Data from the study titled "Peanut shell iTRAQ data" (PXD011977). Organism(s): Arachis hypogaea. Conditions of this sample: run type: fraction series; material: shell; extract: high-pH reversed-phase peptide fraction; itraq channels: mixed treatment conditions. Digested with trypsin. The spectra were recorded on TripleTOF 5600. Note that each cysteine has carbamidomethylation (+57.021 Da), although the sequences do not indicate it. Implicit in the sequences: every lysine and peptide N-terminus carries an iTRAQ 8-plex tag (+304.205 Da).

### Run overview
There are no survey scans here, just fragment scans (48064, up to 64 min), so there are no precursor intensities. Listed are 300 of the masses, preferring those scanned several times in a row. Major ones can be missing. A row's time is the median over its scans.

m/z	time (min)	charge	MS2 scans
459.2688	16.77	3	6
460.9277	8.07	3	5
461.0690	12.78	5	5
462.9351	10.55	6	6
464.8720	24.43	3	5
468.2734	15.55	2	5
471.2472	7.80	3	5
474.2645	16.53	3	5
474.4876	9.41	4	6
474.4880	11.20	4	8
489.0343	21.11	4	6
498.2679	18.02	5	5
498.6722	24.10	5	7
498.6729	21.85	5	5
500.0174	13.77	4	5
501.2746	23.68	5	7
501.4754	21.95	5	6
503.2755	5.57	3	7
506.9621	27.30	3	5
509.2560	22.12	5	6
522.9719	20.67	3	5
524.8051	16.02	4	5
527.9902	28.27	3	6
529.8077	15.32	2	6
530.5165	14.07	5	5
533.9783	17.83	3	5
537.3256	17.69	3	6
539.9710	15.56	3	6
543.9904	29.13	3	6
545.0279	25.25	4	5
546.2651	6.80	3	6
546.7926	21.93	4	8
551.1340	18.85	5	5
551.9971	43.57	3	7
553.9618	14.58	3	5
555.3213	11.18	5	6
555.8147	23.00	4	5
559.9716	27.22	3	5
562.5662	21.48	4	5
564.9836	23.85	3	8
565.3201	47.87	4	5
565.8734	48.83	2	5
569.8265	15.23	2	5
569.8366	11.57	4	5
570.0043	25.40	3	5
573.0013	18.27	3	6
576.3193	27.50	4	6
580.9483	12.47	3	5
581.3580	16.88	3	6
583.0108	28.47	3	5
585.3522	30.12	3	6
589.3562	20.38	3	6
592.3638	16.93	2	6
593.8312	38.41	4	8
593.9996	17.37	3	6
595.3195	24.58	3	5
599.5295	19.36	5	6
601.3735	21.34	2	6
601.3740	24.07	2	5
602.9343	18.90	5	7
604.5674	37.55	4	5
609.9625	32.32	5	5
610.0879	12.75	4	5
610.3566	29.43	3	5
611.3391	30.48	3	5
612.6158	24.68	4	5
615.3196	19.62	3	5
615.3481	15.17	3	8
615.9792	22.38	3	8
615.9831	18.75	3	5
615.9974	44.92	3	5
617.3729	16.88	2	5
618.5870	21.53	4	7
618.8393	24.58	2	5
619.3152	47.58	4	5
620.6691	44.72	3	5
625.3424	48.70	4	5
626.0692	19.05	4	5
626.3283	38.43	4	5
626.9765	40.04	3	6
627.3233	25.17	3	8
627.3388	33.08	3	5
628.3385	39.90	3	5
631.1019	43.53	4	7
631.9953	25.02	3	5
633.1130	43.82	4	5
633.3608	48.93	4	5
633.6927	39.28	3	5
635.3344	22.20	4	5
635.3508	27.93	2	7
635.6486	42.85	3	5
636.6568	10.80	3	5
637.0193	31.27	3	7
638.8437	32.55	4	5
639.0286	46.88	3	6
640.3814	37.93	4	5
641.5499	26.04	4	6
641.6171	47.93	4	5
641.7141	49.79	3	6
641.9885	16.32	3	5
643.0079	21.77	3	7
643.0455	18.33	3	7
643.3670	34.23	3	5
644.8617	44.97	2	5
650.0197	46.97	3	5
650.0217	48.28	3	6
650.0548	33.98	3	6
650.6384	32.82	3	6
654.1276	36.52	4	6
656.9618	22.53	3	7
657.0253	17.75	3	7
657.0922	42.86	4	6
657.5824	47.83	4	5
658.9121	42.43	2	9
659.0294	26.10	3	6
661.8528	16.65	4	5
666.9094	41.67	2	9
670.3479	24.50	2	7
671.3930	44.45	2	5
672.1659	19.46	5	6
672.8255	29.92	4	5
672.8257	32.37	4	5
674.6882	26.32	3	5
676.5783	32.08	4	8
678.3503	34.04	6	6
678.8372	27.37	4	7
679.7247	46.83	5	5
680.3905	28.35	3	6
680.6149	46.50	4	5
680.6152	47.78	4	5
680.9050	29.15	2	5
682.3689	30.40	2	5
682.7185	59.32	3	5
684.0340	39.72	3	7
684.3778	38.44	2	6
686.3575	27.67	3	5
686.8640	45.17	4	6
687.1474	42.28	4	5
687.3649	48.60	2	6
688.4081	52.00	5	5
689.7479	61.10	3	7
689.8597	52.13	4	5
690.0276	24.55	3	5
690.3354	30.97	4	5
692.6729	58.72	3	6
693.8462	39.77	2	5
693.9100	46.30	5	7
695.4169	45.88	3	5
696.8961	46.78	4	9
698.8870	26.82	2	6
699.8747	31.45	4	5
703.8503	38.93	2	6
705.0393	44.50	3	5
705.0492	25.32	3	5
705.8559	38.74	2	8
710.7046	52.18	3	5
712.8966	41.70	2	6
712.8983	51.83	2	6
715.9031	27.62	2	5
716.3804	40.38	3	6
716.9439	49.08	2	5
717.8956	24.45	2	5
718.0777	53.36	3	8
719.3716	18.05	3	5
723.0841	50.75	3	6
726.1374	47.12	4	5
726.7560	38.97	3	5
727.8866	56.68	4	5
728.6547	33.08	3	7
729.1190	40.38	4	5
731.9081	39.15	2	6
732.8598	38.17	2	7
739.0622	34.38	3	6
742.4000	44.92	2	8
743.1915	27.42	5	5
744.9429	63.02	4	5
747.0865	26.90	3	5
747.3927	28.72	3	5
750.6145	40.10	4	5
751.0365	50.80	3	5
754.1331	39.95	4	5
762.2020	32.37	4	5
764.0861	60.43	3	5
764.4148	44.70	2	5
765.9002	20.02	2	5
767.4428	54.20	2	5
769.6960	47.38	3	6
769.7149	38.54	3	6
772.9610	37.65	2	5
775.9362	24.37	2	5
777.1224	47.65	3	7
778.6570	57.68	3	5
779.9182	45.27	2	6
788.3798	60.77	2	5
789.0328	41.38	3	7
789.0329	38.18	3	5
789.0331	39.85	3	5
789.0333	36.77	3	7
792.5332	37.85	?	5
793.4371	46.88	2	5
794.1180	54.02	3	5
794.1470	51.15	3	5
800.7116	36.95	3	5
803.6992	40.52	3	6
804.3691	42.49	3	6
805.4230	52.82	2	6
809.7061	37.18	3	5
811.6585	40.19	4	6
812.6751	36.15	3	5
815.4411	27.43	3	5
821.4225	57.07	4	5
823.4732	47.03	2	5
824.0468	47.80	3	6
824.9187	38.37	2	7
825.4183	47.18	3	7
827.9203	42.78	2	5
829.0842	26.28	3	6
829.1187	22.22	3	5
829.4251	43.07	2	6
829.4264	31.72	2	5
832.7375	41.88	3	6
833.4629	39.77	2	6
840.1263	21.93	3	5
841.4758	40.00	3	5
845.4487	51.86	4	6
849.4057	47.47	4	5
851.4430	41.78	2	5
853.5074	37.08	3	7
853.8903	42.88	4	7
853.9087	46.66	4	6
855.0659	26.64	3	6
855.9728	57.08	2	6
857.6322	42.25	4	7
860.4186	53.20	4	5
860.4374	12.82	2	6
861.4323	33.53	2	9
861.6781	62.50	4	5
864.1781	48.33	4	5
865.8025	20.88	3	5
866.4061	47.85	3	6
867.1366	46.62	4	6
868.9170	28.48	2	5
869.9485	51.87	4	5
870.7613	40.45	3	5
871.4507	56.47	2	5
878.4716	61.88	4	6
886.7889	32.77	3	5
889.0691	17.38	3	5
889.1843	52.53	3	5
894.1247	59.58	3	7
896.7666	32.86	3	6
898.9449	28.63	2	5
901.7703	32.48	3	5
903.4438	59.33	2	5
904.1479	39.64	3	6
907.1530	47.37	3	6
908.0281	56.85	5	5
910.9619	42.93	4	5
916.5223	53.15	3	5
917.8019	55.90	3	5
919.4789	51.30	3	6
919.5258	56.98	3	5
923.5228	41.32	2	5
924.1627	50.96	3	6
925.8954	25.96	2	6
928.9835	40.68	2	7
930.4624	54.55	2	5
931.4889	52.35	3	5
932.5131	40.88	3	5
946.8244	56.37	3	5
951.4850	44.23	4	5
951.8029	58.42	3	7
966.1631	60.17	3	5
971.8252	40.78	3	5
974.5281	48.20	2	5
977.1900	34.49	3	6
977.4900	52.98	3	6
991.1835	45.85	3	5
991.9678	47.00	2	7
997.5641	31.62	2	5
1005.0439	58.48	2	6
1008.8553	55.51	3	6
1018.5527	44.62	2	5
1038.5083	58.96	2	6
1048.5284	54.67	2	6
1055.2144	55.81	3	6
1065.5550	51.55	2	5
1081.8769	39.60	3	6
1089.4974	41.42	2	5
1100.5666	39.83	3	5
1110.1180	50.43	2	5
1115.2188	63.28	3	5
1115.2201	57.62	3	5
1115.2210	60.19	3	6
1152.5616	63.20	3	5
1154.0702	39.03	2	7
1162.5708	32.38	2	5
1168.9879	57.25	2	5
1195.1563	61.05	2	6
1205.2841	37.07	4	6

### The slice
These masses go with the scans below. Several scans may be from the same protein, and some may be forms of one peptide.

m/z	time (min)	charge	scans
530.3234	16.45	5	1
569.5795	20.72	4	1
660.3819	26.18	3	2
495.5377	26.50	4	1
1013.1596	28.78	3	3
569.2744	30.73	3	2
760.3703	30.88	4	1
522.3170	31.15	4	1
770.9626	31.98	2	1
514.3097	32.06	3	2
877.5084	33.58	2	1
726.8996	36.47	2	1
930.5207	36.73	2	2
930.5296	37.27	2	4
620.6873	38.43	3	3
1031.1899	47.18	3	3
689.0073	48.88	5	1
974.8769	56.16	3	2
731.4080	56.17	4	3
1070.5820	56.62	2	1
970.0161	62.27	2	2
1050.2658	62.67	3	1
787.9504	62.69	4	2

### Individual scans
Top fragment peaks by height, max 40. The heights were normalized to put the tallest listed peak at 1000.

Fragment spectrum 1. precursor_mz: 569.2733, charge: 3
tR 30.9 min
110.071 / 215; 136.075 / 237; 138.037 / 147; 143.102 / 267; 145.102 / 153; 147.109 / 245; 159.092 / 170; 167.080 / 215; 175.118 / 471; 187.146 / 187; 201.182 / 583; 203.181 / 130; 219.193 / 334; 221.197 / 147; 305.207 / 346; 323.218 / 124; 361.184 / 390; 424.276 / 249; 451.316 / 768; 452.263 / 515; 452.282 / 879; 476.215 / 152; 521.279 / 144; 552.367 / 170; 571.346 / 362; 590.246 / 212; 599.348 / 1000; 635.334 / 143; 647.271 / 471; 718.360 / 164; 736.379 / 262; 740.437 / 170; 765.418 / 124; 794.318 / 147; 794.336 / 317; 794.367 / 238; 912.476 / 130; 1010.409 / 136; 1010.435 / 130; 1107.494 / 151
Matched peaks: 175.118 is y1 +R, 361.184 is y3 +AD, 476.215 is y4 +D, 590.246 is y5 +N, 647.271 is y6 +G, 794.336 is y7 +F, 1010.409 is y9 +SE, 452.282 is b1 +F, 599.348 is b2 +F, 912.476 is b5 +PSE, 765.418 is b4-18, 571.346 is a2
Match: FFPSEFGNDADR
Confidence: confident
Protein: NmrA-like domain-containing protein (Ahy_B03g068096, A0A445A8V9)

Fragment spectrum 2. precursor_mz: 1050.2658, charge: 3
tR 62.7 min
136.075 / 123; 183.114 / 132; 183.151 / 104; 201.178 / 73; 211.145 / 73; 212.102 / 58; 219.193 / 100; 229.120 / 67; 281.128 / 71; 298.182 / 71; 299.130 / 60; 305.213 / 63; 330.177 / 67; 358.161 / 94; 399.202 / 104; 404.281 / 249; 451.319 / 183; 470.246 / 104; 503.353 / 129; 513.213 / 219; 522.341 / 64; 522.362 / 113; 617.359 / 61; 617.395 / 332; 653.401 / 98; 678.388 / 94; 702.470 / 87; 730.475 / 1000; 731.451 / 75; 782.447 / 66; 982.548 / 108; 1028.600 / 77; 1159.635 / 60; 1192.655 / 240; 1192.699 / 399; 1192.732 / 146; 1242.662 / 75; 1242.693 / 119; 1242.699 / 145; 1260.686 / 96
Matched peaks: 451.319 is y1 +K, 522.362 is y2 +A, 653.401 is y3 +M, 782.447 is y4 +E, 982.548 is y6 +SI, 1192.699 is y8 +PI, 404.281 is b1 +V, 503.353 is b2 +V, 617.395 is b3 +N, 730.475 is b4 +I, 1028.600 is b7 +PNS, 1159.635 is b8 +M, 1260.686 is b9 +T, 1242.693 is b9-18, 183.151 is IP-28 internal, 211.145 is IP internal, 212.102 is PN internal, 229.120 is LD internal, 358.161 is LDE internal, 305.213 is whole tag
Match: VVNIPNSMTILDELLPISIEMAK
Confidence: confident
Protein: UDP-glucose 4,6-dehydratase (Ahy_A07g037085, A0A445CHU1)

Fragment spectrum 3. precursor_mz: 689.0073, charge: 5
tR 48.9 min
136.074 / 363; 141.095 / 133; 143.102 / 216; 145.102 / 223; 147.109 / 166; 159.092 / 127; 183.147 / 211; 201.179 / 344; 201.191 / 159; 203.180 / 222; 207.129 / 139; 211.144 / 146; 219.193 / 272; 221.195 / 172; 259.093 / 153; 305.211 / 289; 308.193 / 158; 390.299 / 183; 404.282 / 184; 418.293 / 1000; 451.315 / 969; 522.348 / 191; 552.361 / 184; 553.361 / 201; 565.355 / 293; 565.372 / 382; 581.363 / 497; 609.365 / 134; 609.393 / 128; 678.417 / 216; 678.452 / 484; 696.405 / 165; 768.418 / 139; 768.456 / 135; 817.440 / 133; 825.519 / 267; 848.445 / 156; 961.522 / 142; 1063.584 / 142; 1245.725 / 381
Matched peaks: 451.315 is y1 +K, 522.348 is y2 +A, 609.393 is y3 +S, 1245.725 is y9, 418.293 is b1 +L, 565.372 is b2 +F, 678.452 is b3 +L, 825.519 is b4 +F, 678.417 is y4-18, 390.299 is a1, 183.147 is IP-28 internal, 211.144 is IP internal, 305.211 is whole tag
Match: LFLFPTKPESVQSIPPILESSAK
Confidence: fairly confident
Protein: PB1 domain-containing protein (Ahy_B09g099902, A0A444XW58)

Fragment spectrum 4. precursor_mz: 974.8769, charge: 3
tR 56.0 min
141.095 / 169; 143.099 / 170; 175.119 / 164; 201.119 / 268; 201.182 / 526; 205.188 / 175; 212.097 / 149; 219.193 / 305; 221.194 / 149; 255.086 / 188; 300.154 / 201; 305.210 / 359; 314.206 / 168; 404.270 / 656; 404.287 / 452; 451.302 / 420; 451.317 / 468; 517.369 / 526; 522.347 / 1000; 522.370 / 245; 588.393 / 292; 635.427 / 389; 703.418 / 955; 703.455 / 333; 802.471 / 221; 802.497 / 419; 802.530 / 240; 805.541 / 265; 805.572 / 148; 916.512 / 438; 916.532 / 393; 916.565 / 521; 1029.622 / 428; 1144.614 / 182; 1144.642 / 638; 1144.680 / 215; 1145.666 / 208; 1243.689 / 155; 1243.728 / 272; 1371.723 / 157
Matched peaks: 451.317 is y1 +K, 522.347 is y2 +A, 805.541 is y5 +GLI, 404.287 is b1 +V, 517.369 is b2 +I, 588.393 is b3 +A, 703.418 is b4 +D, 802.497 is b5 +V, 916.532 is b6 +N, 1029.622 is b7 +I, 1144.642 is b8 +D, 1243.728 is b9 +V, 916.565 is y6-18, 300.154 is IAD internal, 305.210 is whole tag
Match: VIADVNIDVESAEIDTEGLIAK
Confidence: confident
Protein: ACT domain-containing protein ACR (Ahy_A09g041958, A0A445BEA7)

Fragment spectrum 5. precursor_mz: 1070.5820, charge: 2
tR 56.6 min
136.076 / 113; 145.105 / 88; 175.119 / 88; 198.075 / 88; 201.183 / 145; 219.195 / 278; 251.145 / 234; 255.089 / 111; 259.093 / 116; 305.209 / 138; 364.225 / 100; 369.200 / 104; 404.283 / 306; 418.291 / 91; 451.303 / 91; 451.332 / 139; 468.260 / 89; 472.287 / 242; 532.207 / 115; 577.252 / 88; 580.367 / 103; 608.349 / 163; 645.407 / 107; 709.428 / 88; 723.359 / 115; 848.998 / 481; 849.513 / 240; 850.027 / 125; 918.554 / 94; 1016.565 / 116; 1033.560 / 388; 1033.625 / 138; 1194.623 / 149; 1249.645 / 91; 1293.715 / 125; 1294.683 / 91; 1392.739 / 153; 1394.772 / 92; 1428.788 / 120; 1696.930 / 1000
Matched peaks: no assignments
Match: no confident match

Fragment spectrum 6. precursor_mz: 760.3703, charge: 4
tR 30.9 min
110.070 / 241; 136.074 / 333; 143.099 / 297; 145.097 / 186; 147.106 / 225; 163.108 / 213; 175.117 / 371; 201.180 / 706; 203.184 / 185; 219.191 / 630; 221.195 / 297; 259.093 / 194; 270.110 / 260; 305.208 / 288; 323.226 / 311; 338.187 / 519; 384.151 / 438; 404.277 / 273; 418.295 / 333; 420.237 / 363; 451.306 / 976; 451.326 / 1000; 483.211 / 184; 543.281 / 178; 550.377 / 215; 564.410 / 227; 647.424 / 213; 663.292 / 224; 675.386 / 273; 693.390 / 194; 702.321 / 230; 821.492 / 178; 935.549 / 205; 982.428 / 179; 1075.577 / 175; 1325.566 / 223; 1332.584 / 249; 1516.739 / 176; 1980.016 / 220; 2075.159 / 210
Matched peaks: 175.117 is y1 +R, 338.187 is y2 +Y, 1325.566 is y12, 663.292 is y12(2+), 404.277 is b1 +V, 935.549 is b6, 675.386 is b4-18, 1075.577 is b8-18, 136.074 is Y immonium
Match: VSTTIETGALGQSYPPSQGSFN(+0.98)GDYR via the M+1 peak
Confidence: tentative
Protein: glucan endo-1,3-beta-D-glucosidase (Ahy_B06g080309, A0A444YHM1), if the peptide is right

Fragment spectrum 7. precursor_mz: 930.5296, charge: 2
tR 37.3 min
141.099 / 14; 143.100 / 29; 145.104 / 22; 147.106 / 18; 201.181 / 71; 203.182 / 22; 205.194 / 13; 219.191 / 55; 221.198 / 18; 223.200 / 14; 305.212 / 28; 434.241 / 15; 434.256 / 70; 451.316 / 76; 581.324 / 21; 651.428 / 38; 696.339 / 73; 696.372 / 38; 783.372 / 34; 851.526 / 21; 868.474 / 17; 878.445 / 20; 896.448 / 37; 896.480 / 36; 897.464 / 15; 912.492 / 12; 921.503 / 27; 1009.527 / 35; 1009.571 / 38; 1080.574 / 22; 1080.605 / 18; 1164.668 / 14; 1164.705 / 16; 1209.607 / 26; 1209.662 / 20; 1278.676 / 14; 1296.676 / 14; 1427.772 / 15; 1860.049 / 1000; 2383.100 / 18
Matched peaks: 451.316 is y1 +K, 651.428 is y3 +SL, 851.526 is y5 +AE, 1164.705 is y8 +SLL, 434.256 is b1 +E, 581.324 is b2 +F, 696.339 is b3 +D, 783.372 is b4 +S, 896.480 is b5 +L, 1009.571 is b6 +L, 1080.574 is b7 +A, 1209.607 is b8 +E, 1296.676 is b9 +S, 878.445 is b5-18, 1278.676 is b9-18, 1860.049 is precursor, 305.212 is whole tag
Match: EFDSLLAESLK
Confidence: confident
Protein: acetyl-CoA carboxytransferase (accA1, E6Y6R8)

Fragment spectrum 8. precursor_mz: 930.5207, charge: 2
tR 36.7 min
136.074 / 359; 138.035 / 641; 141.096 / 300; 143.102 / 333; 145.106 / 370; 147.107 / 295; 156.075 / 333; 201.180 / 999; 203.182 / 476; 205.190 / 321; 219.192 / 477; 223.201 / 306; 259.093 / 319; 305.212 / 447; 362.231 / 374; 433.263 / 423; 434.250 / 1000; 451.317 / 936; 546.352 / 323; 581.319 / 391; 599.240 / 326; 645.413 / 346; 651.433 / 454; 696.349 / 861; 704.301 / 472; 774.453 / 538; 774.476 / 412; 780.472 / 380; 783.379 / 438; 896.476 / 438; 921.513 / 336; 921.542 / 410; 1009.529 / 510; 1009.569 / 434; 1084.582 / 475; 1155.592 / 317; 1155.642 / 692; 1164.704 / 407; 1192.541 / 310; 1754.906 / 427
Same precursor as scan 7. Recurring here: that scan's b1, b2, b3, b4, b5, y1, y3 and y8.
Matched peaks: 451.317 is y1 +K, 651.433 is y3 +SL, 780.472 is y4 +E, 1164.704 is y8, 434.250 is b1 +E, 581.319 is b2 +F, 696.349 is b3 +D, 783.379 is b4 +S, 896.476 is b5 +L, 921.513 is precursor-18(2+), 305.212 is whole tag
Match: EFDSLLAESLK
Confidence: fairly confident
Protein: acetyl-CoA carboxytransferase (accA1, E6Y6R8)

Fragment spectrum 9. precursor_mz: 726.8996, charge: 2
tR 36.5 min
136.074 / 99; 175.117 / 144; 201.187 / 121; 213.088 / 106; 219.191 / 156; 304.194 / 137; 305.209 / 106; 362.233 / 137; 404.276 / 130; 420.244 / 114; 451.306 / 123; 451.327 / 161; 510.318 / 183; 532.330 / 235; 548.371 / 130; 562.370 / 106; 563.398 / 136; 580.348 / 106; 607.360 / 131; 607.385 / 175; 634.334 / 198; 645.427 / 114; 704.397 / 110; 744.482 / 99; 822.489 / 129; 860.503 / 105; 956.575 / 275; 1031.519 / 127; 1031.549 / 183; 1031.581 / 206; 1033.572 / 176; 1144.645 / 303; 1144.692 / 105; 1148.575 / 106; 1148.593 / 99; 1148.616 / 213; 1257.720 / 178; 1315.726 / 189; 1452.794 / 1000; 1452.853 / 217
Matched peaks: 175.117 is y1 +R, 1033.572 is y9, 420.244 is b1 +D, 1452.794 is precursor
Match: DSTTNTLLQR
Confidence: tentative

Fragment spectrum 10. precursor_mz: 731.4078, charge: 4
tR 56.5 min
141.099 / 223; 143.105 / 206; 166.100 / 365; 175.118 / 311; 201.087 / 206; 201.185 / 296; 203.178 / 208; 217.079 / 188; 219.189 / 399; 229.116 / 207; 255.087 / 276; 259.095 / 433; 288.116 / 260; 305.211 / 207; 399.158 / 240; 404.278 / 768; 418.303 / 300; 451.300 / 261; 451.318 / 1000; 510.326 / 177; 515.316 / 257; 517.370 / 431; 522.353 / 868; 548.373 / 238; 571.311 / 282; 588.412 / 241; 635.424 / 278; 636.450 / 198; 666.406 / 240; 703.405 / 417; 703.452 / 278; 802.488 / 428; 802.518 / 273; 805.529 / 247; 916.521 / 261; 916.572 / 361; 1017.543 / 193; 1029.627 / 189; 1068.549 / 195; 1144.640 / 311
Same neutral mass as scan 4, at another charge and at about the same time. The peaks in common include scan 4's b1, b2, b5, b7, b8, y1, y2 and y5.
Matched peaks: 451.318 is y1 +K, 522.353 is y2 +A, 805.529 is y5 +GLI, 404.278 is b1 +V, 517.370 is b2 +I, 588.412 is b3 +A, 802.488 is b5 +DV, 1029.627 is b7 +NI, 1144.640 is b8 +D, 916.572 is y6-18, 288.116 is ESA internal, 305.211 is whole tag
Match: VIADVNIDVESAEIDTEGLIAK
Confidence: fairly confident
Protein: ACT domain-containing protein ACR (Ahy_A09g041958, A0A445BEA7)

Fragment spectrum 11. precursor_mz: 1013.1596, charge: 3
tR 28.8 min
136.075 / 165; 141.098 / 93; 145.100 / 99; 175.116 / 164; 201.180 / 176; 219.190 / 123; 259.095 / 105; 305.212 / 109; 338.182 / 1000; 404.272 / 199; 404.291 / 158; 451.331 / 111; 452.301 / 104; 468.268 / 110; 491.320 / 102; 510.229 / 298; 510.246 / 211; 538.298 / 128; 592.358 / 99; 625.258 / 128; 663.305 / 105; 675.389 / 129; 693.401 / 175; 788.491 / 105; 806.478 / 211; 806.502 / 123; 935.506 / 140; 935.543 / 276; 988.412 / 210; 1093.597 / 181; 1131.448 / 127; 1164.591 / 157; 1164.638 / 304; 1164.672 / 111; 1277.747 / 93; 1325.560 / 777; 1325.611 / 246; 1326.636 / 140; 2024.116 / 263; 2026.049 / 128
Matched peaks: 175.116 is y1 +R, 338.182 is y2 +Y, 510.229 is y4 +GD, 625.258 is y5 +N(+0.98), 1131.448 is y10, 1325.560 is y12 +PP, 491.320 is b2 +VS, 592.358 is b3 +T, 693.401 is b4 +T, 806.502 is b5 +I, 935.543 is b6 +E, 1093.597 is b8 +TG, 1164.638 is b9 +A, 1277.747 is b10 +L, 675.389 is b4-18, 788.491 is b5-18, 136.075 is Y immonium, 305.212 is whole tag
Match: VSTTIETGALGQSYPPSQGSFN(+0.98)GDYR
Confidence: confident
Protein: glucan endo-1,3-beta-D-glucosidase (Ahy_B06g080309, A0A444YHM1)

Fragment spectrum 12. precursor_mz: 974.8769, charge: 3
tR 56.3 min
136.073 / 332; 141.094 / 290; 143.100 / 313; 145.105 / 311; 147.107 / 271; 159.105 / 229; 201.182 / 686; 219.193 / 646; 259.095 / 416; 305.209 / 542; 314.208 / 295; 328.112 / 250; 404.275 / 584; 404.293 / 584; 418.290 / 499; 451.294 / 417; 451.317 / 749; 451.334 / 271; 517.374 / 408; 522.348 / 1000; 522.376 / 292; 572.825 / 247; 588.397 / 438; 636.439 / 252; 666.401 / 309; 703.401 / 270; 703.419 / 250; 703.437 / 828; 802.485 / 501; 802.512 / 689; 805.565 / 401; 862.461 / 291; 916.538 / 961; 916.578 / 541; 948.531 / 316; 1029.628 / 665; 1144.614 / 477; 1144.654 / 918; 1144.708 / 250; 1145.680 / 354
Same precursor as scan 4 and at about the same time. Recurring here: that scan's b2, b3, b5, b6, b7, b8, y1 and y2.
Matched peaks: 451.317 is y1 +K, 522.348 is y2 +A, 404.275 is b1 +V, 517.374 is b2 +I, 588.397 is b3 +A, 703.437 is b4 +D, 802.485 is b5 +V, 916.538 is b6 +N, 1029.628 is b7 +I, 1144.654 is b8 +D, 916.578 is y6-18
Match: VIADVNIDVESAEIDTEGLIAK
Confidence: fairly confident
Protein: ACT domain-containing protein ACR (Ahy_A09g041958, A0A445BEA7)

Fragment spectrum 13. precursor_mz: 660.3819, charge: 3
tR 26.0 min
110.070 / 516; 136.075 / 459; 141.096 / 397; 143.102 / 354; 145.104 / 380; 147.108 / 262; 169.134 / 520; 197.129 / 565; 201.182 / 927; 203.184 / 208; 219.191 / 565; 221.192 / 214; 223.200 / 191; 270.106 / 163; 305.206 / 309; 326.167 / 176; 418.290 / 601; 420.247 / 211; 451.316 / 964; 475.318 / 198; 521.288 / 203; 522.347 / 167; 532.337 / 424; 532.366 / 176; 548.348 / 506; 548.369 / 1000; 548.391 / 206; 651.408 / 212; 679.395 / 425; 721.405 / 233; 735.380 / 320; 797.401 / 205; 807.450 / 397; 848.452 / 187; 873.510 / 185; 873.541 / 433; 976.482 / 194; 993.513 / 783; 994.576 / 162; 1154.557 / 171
Matched peaks: 451.316 is y1 +K, 548.369 is y2 +P, 873.541 is y5 +PVE, 521.288 is y12(3+), 418.290 is b1 +I, 475.318 is b2 +G, 532.337 is b3 +G, 679.395 is b4 +F, 993.513 is b7 +QEG, 651.408 is a4, 326.167 is PVE internal
Match: IGGFQEGIPVEPK
Confidence: confident
Protein: acetyl-CoA carboxytransferase (accA1, E6Y6R8)

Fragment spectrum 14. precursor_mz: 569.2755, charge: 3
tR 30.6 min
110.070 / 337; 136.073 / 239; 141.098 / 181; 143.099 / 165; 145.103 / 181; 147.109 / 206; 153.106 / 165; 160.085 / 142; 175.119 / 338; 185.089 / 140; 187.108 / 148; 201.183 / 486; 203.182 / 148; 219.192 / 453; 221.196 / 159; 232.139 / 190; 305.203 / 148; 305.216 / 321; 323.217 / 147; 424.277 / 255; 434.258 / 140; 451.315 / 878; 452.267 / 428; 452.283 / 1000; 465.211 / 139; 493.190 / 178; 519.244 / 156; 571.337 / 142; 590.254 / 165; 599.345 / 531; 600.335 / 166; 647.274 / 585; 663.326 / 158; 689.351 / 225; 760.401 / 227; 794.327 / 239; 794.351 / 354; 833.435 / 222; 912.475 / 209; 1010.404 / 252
Same precursor as scan 1 and at about the same time. Shared peaks include that scan's b1, b2, b5, y1, y5, y6, y7 and y9.
Matched peaks: 175.119 is y1 +R, 590.254 is y5, 647.274 is y6 +G, 794.351 is y7 +F, 1010.404 is y9 +SE, 452.283 is b1 +F, 599.345 is b2 +F, 912.475 is b5 +PSE
Match: FFPSEFGNDADR
Confidence: confident
Protein: NmrA-like domain-containing protein (Ahy_B03g068096, A0A445A8V9)

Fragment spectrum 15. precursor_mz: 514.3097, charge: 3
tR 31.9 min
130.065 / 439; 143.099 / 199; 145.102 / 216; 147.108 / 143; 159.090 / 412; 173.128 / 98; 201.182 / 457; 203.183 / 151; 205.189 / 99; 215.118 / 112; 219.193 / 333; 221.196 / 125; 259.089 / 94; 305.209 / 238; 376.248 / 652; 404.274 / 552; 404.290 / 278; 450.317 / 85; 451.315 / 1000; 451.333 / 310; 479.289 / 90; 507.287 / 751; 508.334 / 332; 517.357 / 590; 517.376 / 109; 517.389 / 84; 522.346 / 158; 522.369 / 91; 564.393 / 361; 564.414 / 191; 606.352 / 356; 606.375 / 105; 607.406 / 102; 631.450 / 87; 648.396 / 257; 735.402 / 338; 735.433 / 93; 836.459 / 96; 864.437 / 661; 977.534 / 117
Matched peaks: 451.315 is y1 +K, 564.393 is y2 +L, 376.248 is b1 +A, 507.287 is b2 +M, 606.352 is b3 +V, 735.402 is b4 +E, 864.437 is b5 +E, 977.534 is b6 +L, 479.289 is a2, 305.209 is whole tag
Match: AMVEELLK
Confidence: confident
Protein: UDP-glucose 4,6-dehydratase (Ahy_A07g037085, A0A445CHU1)

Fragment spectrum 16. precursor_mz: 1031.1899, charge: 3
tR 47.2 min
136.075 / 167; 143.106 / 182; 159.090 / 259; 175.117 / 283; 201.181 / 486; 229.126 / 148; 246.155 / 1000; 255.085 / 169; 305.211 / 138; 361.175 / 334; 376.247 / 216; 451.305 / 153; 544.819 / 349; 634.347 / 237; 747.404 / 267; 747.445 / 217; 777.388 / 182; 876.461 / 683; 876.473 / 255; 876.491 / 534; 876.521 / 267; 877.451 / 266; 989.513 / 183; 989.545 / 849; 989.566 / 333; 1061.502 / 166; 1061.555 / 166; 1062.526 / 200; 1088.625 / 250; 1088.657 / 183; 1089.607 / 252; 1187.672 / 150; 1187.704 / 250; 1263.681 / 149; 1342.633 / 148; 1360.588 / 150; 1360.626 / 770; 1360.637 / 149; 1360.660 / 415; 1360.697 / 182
Matched peaks: 175.117 is y1 +R, 246.155 is y2 +A, 777.388 is y7, 1061.502 is y11, 1360.637 is y14 +PSD, 376.247 is b1 +A, 634.347 is b5, 747.445 is b6 +L, 876.473 is b7 +E, 989.566 is b8 +I, 1088.625 is b9 +V, 1187.704 is b10 +V, 229.126 is y2-17, 1342.633 is y14-18, 159.090 is W immonium, 305.211 is whole tag
Match: AGGGSLEIVVAETGWPSDGGVATSLDN(+0.98)AR
Confidence: fairly confident
Protein: glucan endo-1,3-beta-D-glucosidase (Ahy_B06g080309, A0A444YHM1)

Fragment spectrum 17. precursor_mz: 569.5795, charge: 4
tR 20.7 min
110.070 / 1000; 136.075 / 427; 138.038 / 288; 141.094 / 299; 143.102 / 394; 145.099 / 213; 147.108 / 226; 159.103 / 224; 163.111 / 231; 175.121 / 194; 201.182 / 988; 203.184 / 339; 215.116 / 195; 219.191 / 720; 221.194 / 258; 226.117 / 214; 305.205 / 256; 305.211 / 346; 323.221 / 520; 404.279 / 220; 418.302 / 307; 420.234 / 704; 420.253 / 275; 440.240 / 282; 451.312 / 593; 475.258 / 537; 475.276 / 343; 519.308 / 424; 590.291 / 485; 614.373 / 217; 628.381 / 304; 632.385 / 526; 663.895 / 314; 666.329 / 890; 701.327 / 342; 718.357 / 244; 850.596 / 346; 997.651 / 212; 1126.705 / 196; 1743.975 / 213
Matched peaks: 175.121 is y1 +R, 440.240 is y3 +HQ, 666.329 is y5 +PE, 475.258 is y8(2+) +IAV, 418.302 is b1 +L, 850.596 is b2 +K, 997.651 is b3 +F, 1126.705 is b4 +E, 628.381 is b5(2+) +E, 663.895 is b6(2+) +A, 110.070 is H immonium, 305.211 is whole tag
Match: LKFEEAIAVPEHQR
Confidence: fairly confident
Protein: a variant or close relative of Serine/threonine-protein phosphatase 5 (Ahy_A01g004129, A0A445EUX4)

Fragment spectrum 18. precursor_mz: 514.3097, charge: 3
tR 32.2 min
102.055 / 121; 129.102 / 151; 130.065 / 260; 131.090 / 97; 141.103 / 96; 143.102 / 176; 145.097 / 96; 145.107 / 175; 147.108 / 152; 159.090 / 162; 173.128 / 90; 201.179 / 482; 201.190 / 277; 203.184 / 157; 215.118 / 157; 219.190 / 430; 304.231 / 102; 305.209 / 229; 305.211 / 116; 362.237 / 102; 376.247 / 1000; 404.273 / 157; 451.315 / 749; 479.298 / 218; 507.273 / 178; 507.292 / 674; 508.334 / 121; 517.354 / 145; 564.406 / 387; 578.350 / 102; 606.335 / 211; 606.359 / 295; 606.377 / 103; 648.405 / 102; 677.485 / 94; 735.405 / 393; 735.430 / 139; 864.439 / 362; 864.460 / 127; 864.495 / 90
The same precursor as scan 15 and at about the same time. Shared peaks include that scan's b1, b2, b3, b4, b5, y1 and y2.
Matched peaks: 451.315 is y1 +K, 564.406 is y2 +L, 677.485 is y3 +L, 376.247 is b1 +A, 507.292 is b2 +M, 606.359 is b3 +V, 735.405 is b4 +E, 864.439 is b5 +E, 479.298 is a2, 102.055 is E immonium, 305.211 is whole tag
Match: AMVEELLK
Confidence: confident
Protein: UDP-glucose 4,6-dehydratase (Ahy_A07g037085, A0A445CHU1)

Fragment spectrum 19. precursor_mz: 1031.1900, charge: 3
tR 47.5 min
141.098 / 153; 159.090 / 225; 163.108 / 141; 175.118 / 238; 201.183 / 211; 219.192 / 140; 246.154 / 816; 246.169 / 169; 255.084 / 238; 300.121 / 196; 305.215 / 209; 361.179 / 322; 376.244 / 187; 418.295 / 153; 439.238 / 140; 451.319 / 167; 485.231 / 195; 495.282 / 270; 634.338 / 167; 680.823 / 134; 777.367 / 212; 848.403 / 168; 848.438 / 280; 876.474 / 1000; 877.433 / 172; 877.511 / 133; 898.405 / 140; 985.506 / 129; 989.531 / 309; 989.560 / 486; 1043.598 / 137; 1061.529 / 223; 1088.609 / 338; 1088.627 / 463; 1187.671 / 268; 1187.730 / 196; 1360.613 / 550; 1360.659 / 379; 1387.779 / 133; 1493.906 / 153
The same precursor as scan 16 and at about the same time. Recurring here: scan 16's b1, b5, b7, b8, b9, y1, y2 and y14.
Matched peaks: 175.118 is y1 +R, 246.154 is y2 +A, 361.179 is y3 +N(+0.98), 777.367 is y7, 848.403 is y8 +A, 1061.529 is y11 +GGV, 1360.613 is y14 +PSD, 680.823 is y14(2+), 376.244 is b1 +A, 634.338 is b5, 876.474 is b7 +LE, 989.560 is b8 +I, 1088.627 is b9 +V, 1187.671 is b10 +V, 1387.779 is b12 +AE, 159.090 is W immonium
Match: AGGGSLEIVVAETGWPSDGGVATSLDN(+0.98)AR
Confidence: confident
Protein: glucan endo-1,3-beta-D-glucosidase (Ahy_B06g080309, A0A444YHM1)

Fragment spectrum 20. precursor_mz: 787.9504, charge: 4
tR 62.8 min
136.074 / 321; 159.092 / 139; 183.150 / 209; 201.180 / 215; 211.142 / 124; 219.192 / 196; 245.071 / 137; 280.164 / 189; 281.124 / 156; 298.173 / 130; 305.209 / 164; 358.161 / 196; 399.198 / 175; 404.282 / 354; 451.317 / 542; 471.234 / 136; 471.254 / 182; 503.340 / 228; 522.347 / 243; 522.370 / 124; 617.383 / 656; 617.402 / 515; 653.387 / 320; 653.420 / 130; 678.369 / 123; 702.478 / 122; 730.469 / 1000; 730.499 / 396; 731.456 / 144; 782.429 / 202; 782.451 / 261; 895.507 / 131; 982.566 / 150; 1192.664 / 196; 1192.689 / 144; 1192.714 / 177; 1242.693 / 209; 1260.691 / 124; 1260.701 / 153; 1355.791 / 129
Same neutral mass as scan 2, in a different charge state and at about the same time. Recurring here: that scan's b3, b4, b9, y1, y3, y4, y6 and y8.
Matched peaks: 451.317 is y1 +K, 522.347 is y2 +A, 653.387 is y3 +M, 782.429 is y4 +E, 895.507 is y5 +I, 982.566 is y6 +S, 1192.689 is y8 +PI, 404.282 is b1 +V, 503.340 is b2 +V, 617.383 is b3 +N, 730.469 is b4 +I, 1260.691 is b9, 1242.693 is b9-18, 1355.791 is b10-18, 702.478 is a4, 211.142 is IP internal, 280.164 is PIS-18 internal, 298.173 is PIS internal, 305.209 is whole tag
Match: VVNIPNSMTILDELLPISIEMAK
Confidence: confident
Protein: UDP-glucose 4,6-dehydratase (Ahy_A07g037085, A0A445CHU1)

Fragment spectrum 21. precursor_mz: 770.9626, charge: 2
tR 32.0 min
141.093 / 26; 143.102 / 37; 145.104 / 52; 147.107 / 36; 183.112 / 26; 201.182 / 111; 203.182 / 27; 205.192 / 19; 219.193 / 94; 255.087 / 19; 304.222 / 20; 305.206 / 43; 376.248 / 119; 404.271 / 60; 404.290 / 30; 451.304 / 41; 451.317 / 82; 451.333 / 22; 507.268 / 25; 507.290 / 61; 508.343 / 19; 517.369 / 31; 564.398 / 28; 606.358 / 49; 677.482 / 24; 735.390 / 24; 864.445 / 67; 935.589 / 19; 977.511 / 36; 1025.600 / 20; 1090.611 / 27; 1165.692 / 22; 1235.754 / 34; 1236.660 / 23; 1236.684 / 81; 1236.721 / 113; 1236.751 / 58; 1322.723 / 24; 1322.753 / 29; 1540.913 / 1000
Same neutral mass as scan 15, at another charge and at about the same time. The peaks in common include that scan's b1, b2, b3, b4, b5, b6, y1 and y2.
Matched peaks: 451.317 is y1 +K, 564.398 is y2 +L, 677.482 is y3 +L, 935.589 is y5 +EE, 1165.692 is y7 +MV, 376.248 is b1 +A, 507.290 is b2 +M, 606.358 is b3 +V, 735.390 is b4 +E, 864.445 is b5 +E, 977.511 is b6 +L, 1090.611 is b7 +L, 1540.913 is precursor
Match: AMVEELLK
Confidence: confident
Protein: UDP-glucose 4,6-dehydratase (Ahy_A07g037085, A0A445CHU1)

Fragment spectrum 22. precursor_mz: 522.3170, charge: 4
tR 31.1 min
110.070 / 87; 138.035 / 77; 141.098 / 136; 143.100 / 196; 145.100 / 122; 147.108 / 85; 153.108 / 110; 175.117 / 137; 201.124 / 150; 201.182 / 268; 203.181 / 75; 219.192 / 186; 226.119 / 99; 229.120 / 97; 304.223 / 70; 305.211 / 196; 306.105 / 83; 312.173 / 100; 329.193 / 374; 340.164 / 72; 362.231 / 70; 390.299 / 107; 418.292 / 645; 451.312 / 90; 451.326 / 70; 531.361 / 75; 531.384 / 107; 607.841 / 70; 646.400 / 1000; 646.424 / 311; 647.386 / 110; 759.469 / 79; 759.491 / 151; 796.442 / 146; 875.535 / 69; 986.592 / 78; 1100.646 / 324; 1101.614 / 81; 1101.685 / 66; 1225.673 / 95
Matched peaks: 175.117 is y1 +R, 329.193 is y3 +PG, 875.535 is y5 +NK, 1100.646 is y7 +PQ, 607.841 is y8(2+) +N, 418.292 is b1 +L, 531.384 is b2 +I, 646.400 is b3 +D, 759.491 is b4 +I, 390.299 is a1, 226.119 is PQ internal, 305.211 is whole tag
Match: LIDILNPQNKPGR
Confidence: confident
Protein: a variant or close relative of Phospho-2-dehydro-3-deoxyheptonate aldolase (Ahy_A10g050833, A0A445BAL3)

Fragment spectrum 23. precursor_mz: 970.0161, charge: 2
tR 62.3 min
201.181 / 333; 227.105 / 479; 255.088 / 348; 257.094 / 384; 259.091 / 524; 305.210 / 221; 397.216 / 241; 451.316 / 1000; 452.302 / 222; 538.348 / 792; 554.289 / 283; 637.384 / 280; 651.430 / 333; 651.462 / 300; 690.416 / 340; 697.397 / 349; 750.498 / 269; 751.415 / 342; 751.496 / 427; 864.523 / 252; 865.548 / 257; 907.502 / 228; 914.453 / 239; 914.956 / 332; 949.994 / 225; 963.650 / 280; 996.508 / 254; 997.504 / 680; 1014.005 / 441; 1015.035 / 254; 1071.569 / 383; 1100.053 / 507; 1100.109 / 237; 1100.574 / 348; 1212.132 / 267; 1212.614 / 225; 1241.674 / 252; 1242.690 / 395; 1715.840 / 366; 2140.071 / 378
Matched peaks: no assignments
Match: no confident match

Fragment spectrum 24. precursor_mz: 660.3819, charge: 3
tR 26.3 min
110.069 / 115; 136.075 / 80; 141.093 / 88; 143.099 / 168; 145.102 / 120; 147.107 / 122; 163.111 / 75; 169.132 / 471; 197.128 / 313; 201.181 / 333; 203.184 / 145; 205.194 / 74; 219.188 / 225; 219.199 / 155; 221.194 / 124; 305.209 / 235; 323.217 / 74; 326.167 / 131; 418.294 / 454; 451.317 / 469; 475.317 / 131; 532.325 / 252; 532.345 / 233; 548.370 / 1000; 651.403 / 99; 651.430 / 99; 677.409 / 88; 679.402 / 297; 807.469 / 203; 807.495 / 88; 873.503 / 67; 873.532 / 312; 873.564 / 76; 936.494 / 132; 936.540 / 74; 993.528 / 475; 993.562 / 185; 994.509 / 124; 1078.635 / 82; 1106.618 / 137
The same precursor as scan 13 and at about the same time. The peaks in common include that scan's b1, b2, b3, b4, b7, y1, y2 and y5.
Matched peaks: 451.317 is y1 +K, 548.370 is y2 +P, 677.409 is y3 +E, 873.532 is y5 +PV, 418.294 is b1 +I, 475.317 is b2 +G, 532.345 is b3 +G, 679.402 is b4 +F, 807.469 is b5 +Q, 936.494 is b6 +E, 993.528 is b7 +G, 1106.618 is b8 +I, 169.132 is PV-28 internal, 197.128 is PV internal, 305.209 is whole tag
Match: IGGFQEGIPVEPK
Confidence: confident
Protein: acetyl-CoA carboxytransferase (accA1, E6Y6R8)

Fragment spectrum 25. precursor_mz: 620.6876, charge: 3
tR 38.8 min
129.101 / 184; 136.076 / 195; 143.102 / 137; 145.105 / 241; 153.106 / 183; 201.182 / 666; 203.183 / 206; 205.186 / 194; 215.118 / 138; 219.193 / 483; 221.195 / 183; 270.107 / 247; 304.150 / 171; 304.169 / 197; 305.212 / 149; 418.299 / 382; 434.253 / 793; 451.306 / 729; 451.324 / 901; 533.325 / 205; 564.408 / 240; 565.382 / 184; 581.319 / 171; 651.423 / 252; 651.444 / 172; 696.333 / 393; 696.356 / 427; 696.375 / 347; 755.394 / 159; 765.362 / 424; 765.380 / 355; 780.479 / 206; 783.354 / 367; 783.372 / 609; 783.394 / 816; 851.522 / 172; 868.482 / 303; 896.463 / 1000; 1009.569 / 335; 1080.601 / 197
The same neutral mass as scan 7, at another charge. The peaks in common include scan 7's b2, b3, b4, b5, b6, y1, y3 and y5.
Matched peaks: 451.324 is y1 +K, 564.408 is y2 +L, 651.444 is y3 +S, 780.479 is y4 +E, 851.522 is y5 +A, 434.253 is b1 +E, 581.319 is b2 +F, 696.356 is b3 +D, 783.372 is b4 +S, 896.463 is b5 +L, 1009.569 is b6 +L, 1080.601 is b7 +A, 765.380 is b4-18, 755.394 is a4, 868.482 is a5
Match: EFDSLLAESLK
Confidence: confident
Protein: acetyl-CoA carboxytransferase (accA1, E6Y6R8)

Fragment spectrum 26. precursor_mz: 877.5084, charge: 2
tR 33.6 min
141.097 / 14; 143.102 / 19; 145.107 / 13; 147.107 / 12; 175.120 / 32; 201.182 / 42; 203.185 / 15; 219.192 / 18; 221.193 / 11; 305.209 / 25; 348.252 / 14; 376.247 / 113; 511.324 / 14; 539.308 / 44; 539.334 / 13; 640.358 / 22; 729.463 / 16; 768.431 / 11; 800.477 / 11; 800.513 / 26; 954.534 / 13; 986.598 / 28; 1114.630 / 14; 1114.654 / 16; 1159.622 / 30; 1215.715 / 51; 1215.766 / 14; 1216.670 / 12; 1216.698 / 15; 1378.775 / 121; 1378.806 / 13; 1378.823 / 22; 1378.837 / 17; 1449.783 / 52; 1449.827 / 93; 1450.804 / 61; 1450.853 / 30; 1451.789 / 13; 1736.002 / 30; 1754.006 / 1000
Matched peaks: 175.120 is y1 +R, 729.463 is y6, 800.513 is y7 +A, 986.598 is y9 +SV, 1114.654 is y10 +Q, 1215.715 is y11 +T, 1378.775 is y12 +Y, 376.247 is b1 +A, 539.308 is b2 +Y, 640.358 is b3 +T, 768.431 is b4 +Q, 954.534 is b6 +SV, 1449.783 is b11-17, 348.252 is a1, 511.324 is a2, 1754.006 is precursor
Match: AYTQSVATLNLLR
Confidence: confident
Protein: Phospho-2-dehydro-3-deoxyheptonate aldolase (Ahy_A10g050833, A0A445BAL3)

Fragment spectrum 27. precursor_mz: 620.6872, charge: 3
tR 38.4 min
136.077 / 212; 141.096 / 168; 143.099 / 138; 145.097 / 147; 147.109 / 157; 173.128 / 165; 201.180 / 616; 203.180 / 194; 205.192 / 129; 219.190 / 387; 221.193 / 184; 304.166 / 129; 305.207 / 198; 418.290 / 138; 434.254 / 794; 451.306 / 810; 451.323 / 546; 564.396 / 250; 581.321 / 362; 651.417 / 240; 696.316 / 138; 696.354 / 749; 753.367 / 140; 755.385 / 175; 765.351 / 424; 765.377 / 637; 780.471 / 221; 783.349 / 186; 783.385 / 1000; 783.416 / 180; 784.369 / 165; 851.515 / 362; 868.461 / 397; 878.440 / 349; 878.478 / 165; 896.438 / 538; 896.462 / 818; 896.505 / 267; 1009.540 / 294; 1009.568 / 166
The same precursor as scan 25 and at about the same time. Shared peaks include that scan's b2, b3, b4, b5, y1, y2, y4 and y5.
Matched peaks: 451.323 is y1 +K, 564.396 is y2 +L, 780.471 is y4 +ES, 851.515 is y5 +A, 434.254 is b1 +E, 581.321 is b2 +F, 696.354 is b3 +D, 783.385 is b4 +S, 896.462 is b5 +L, 1009.540 is b6 +L, 765.377 is b4-18, 878.440 is b5-18, 755.385 is a4
Match: EFDSLLAESLK
Confidence: confident
Protein: acetyl-CoA carboxytransferase (accA1, E6Y6R8)

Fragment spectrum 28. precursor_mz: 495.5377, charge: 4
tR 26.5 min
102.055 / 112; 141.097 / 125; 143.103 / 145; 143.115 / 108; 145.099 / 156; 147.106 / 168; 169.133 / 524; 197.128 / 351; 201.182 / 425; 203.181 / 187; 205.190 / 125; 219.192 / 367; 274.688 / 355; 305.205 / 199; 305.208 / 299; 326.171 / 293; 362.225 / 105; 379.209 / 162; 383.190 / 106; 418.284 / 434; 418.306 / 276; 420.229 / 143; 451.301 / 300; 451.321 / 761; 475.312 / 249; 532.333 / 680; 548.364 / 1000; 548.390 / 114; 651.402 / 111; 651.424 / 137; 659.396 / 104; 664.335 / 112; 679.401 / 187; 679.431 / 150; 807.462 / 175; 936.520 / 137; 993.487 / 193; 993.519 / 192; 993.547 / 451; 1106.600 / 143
The same neutral mass as scan 13, at another charge and at about the same time. Recurring here: that scan's b2, b3, b4, b7, y1 and y2.
Matched peaks: 451.321 is y1 +K, 548.364 is y2 +P, 274.688 is y2(2+), 475.312 is b2 +IG, 532.333 is b3 +G, 679.401 is b4 +F, 807.462 is b5 +Q, 993.519 is b7 +EG, 1106.600 is b8 +I, 659.396 is y3-18, 651.402 is a4, 102.055 is E immonium, 305.208 is whole tag
Match: IGGFQEGIPVEPK
Confidence: confident
Protein: acetyl-CoA carboxytransferase (accA1, E6Y6R8)

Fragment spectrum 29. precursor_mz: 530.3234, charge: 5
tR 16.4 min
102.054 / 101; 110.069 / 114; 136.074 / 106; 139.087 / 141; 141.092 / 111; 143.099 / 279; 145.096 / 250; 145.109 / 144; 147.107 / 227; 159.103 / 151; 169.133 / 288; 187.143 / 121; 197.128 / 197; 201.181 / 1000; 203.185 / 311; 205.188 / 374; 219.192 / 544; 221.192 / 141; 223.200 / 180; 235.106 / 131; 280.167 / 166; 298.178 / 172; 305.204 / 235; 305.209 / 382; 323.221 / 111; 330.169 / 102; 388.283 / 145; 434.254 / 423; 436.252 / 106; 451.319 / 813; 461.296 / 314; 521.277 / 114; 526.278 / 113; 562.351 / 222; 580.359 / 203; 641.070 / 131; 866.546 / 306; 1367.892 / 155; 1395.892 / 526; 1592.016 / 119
Matched peaks: 451.319 is y1 +K, 580.359 is y2 +E, 562.351 is y9(3+), 434.254 is b1 +E, 866.546 is b2 +K, 1395.892 is b4 +PK, 1592.016 is b6 +PV, 641.070 is b9(3+) +TLD, 102.054 is E immonium
Match: EKPKPVTLDFEK
Confidence: confident
Protein: acetyl-CoA carboxytransferase (accA1, E6Y6R8)

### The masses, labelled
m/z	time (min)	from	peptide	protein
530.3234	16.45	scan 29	EKPKPVTLDFEK	accA1
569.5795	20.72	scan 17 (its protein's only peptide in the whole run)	LKFEEAIAVPEHQR	a variant or close relative of Serine/threonine-protein phosphatase 5 (A0A445EUX4) (rests on one peptide)
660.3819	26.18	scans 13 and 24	IGGFQEGIPVEPK	accA1
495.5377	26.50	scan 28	IGGFQEGIPVEPK	accA1
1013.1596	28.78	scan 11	VSTTIETGALGQSYPPSQGSFN(+0.98)GDYR	glucan endo-1,3-beta-D-glucosidase (A0A444YHM1)
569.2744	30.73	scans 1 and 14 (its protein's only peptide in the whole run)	FFPSEFGNDADR	NmrA-like domain-containing protein (A0A445A8V9) (rests on one peptide)
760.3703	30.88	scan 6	VSTTIETGALGQSYPPSQGSFN(+0.98)GDYR via the M+1 peak (uncertain)	glucan endo-1,3-beta-D-glucosidase (A0A444YHM1), if the peptide is right
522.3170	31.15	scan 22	LIDILNPQNKPGR	a variant or close relative of Phospho-2-dehydro-3-deoxyheptonate aldolase (A0A445BAL3)
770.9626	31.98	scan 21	AMVEELLK	UDP-glucose 4,6-dehydratase (A0A445CHU1)
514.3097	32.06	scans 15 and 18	AMVEELLK	UDP-glucose 4,6-dehydratase (A0A445CHU1)
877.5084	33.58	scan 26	AYTQSVATLNLLR	Phospho-2-dehydro-3-deoxyheptonate aldolase (A0A445BAL3)
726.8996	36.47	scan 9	DSTTNTLLQR (uncertain)	-
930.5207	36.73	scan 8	EFDSLLAESLK	accA1
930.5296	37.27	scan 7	EFDSLLAESLK	accA1
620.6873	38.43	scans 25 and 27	EFDSLLAESLK	accA1
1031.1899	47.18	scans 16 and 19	AGGGSLEIVVAETGWPSDGGVATSLDN(+0.98)AR	glucan endo-1,3-beta-D-glucosidase (A0A444YHM1)
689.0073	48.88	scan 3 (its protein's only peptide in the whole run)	LFLFPTKPESVQSIPPILESSAK	PB1 domain-containing protein (A0A444XW58) (rests on one peptide)
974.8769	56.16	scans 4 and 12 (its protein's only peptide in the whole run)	VIADVNIDVESAEIDTEGLIAK	ACT domain-containing protein ACR (A0A445BEA7) (rests on one peptide)
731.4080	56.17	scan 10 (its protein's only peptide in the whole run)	VIADVNIDVESAEIDTEGLIAK	ACT domain-containing protein ACR (A0A445BEA7) (rests on one peptide)
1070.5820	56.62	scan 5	unknown	-
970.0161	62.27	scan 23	unknown	-
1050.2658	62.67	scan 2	VVNIPNSMTILDELLPISIEMAK	UDP-glucose 4,6-dehydratase (A0A445CHU1)
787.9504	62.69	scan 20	VVNIPNSMTILDELLPISIEMAK	UDP-glucose 4,6-dehydratase (A0A445CHU1)

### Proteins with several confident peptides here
- Scans 2, 15, 18, 20 and 21: 2 peptides of UDP-glucose 4,6-dehydratase (Ahy_A07g037085, A0A445CHU1). These scans cover residues 533-540 and 574-596 of its 685 residues.
- Scans 7, 8, 13, 24, 25, 27, 28 and 29: 3 peptides of acetyl-CoA carboxytransferase (accA1, E6Y6R8). These scans cover residues 86-97, 400-412 and 610-620 of its 753 residues.
- Scans 11, 16 and 19: 2 peptides of glucan endo-1,3-beta-D-glucosidase (Ahy_B06g080309, A0A444YHM1). These scans cover residues 160-185 and 259-287 of its 350 residues. Scan 6 may belong here too.
- Scans 22 and 26: 2 peptides of Phospho-2-dehydro-3-deoxyheptonate aldolase (Ahy_A10g050833, A0A445BAL3) or of its close relatives.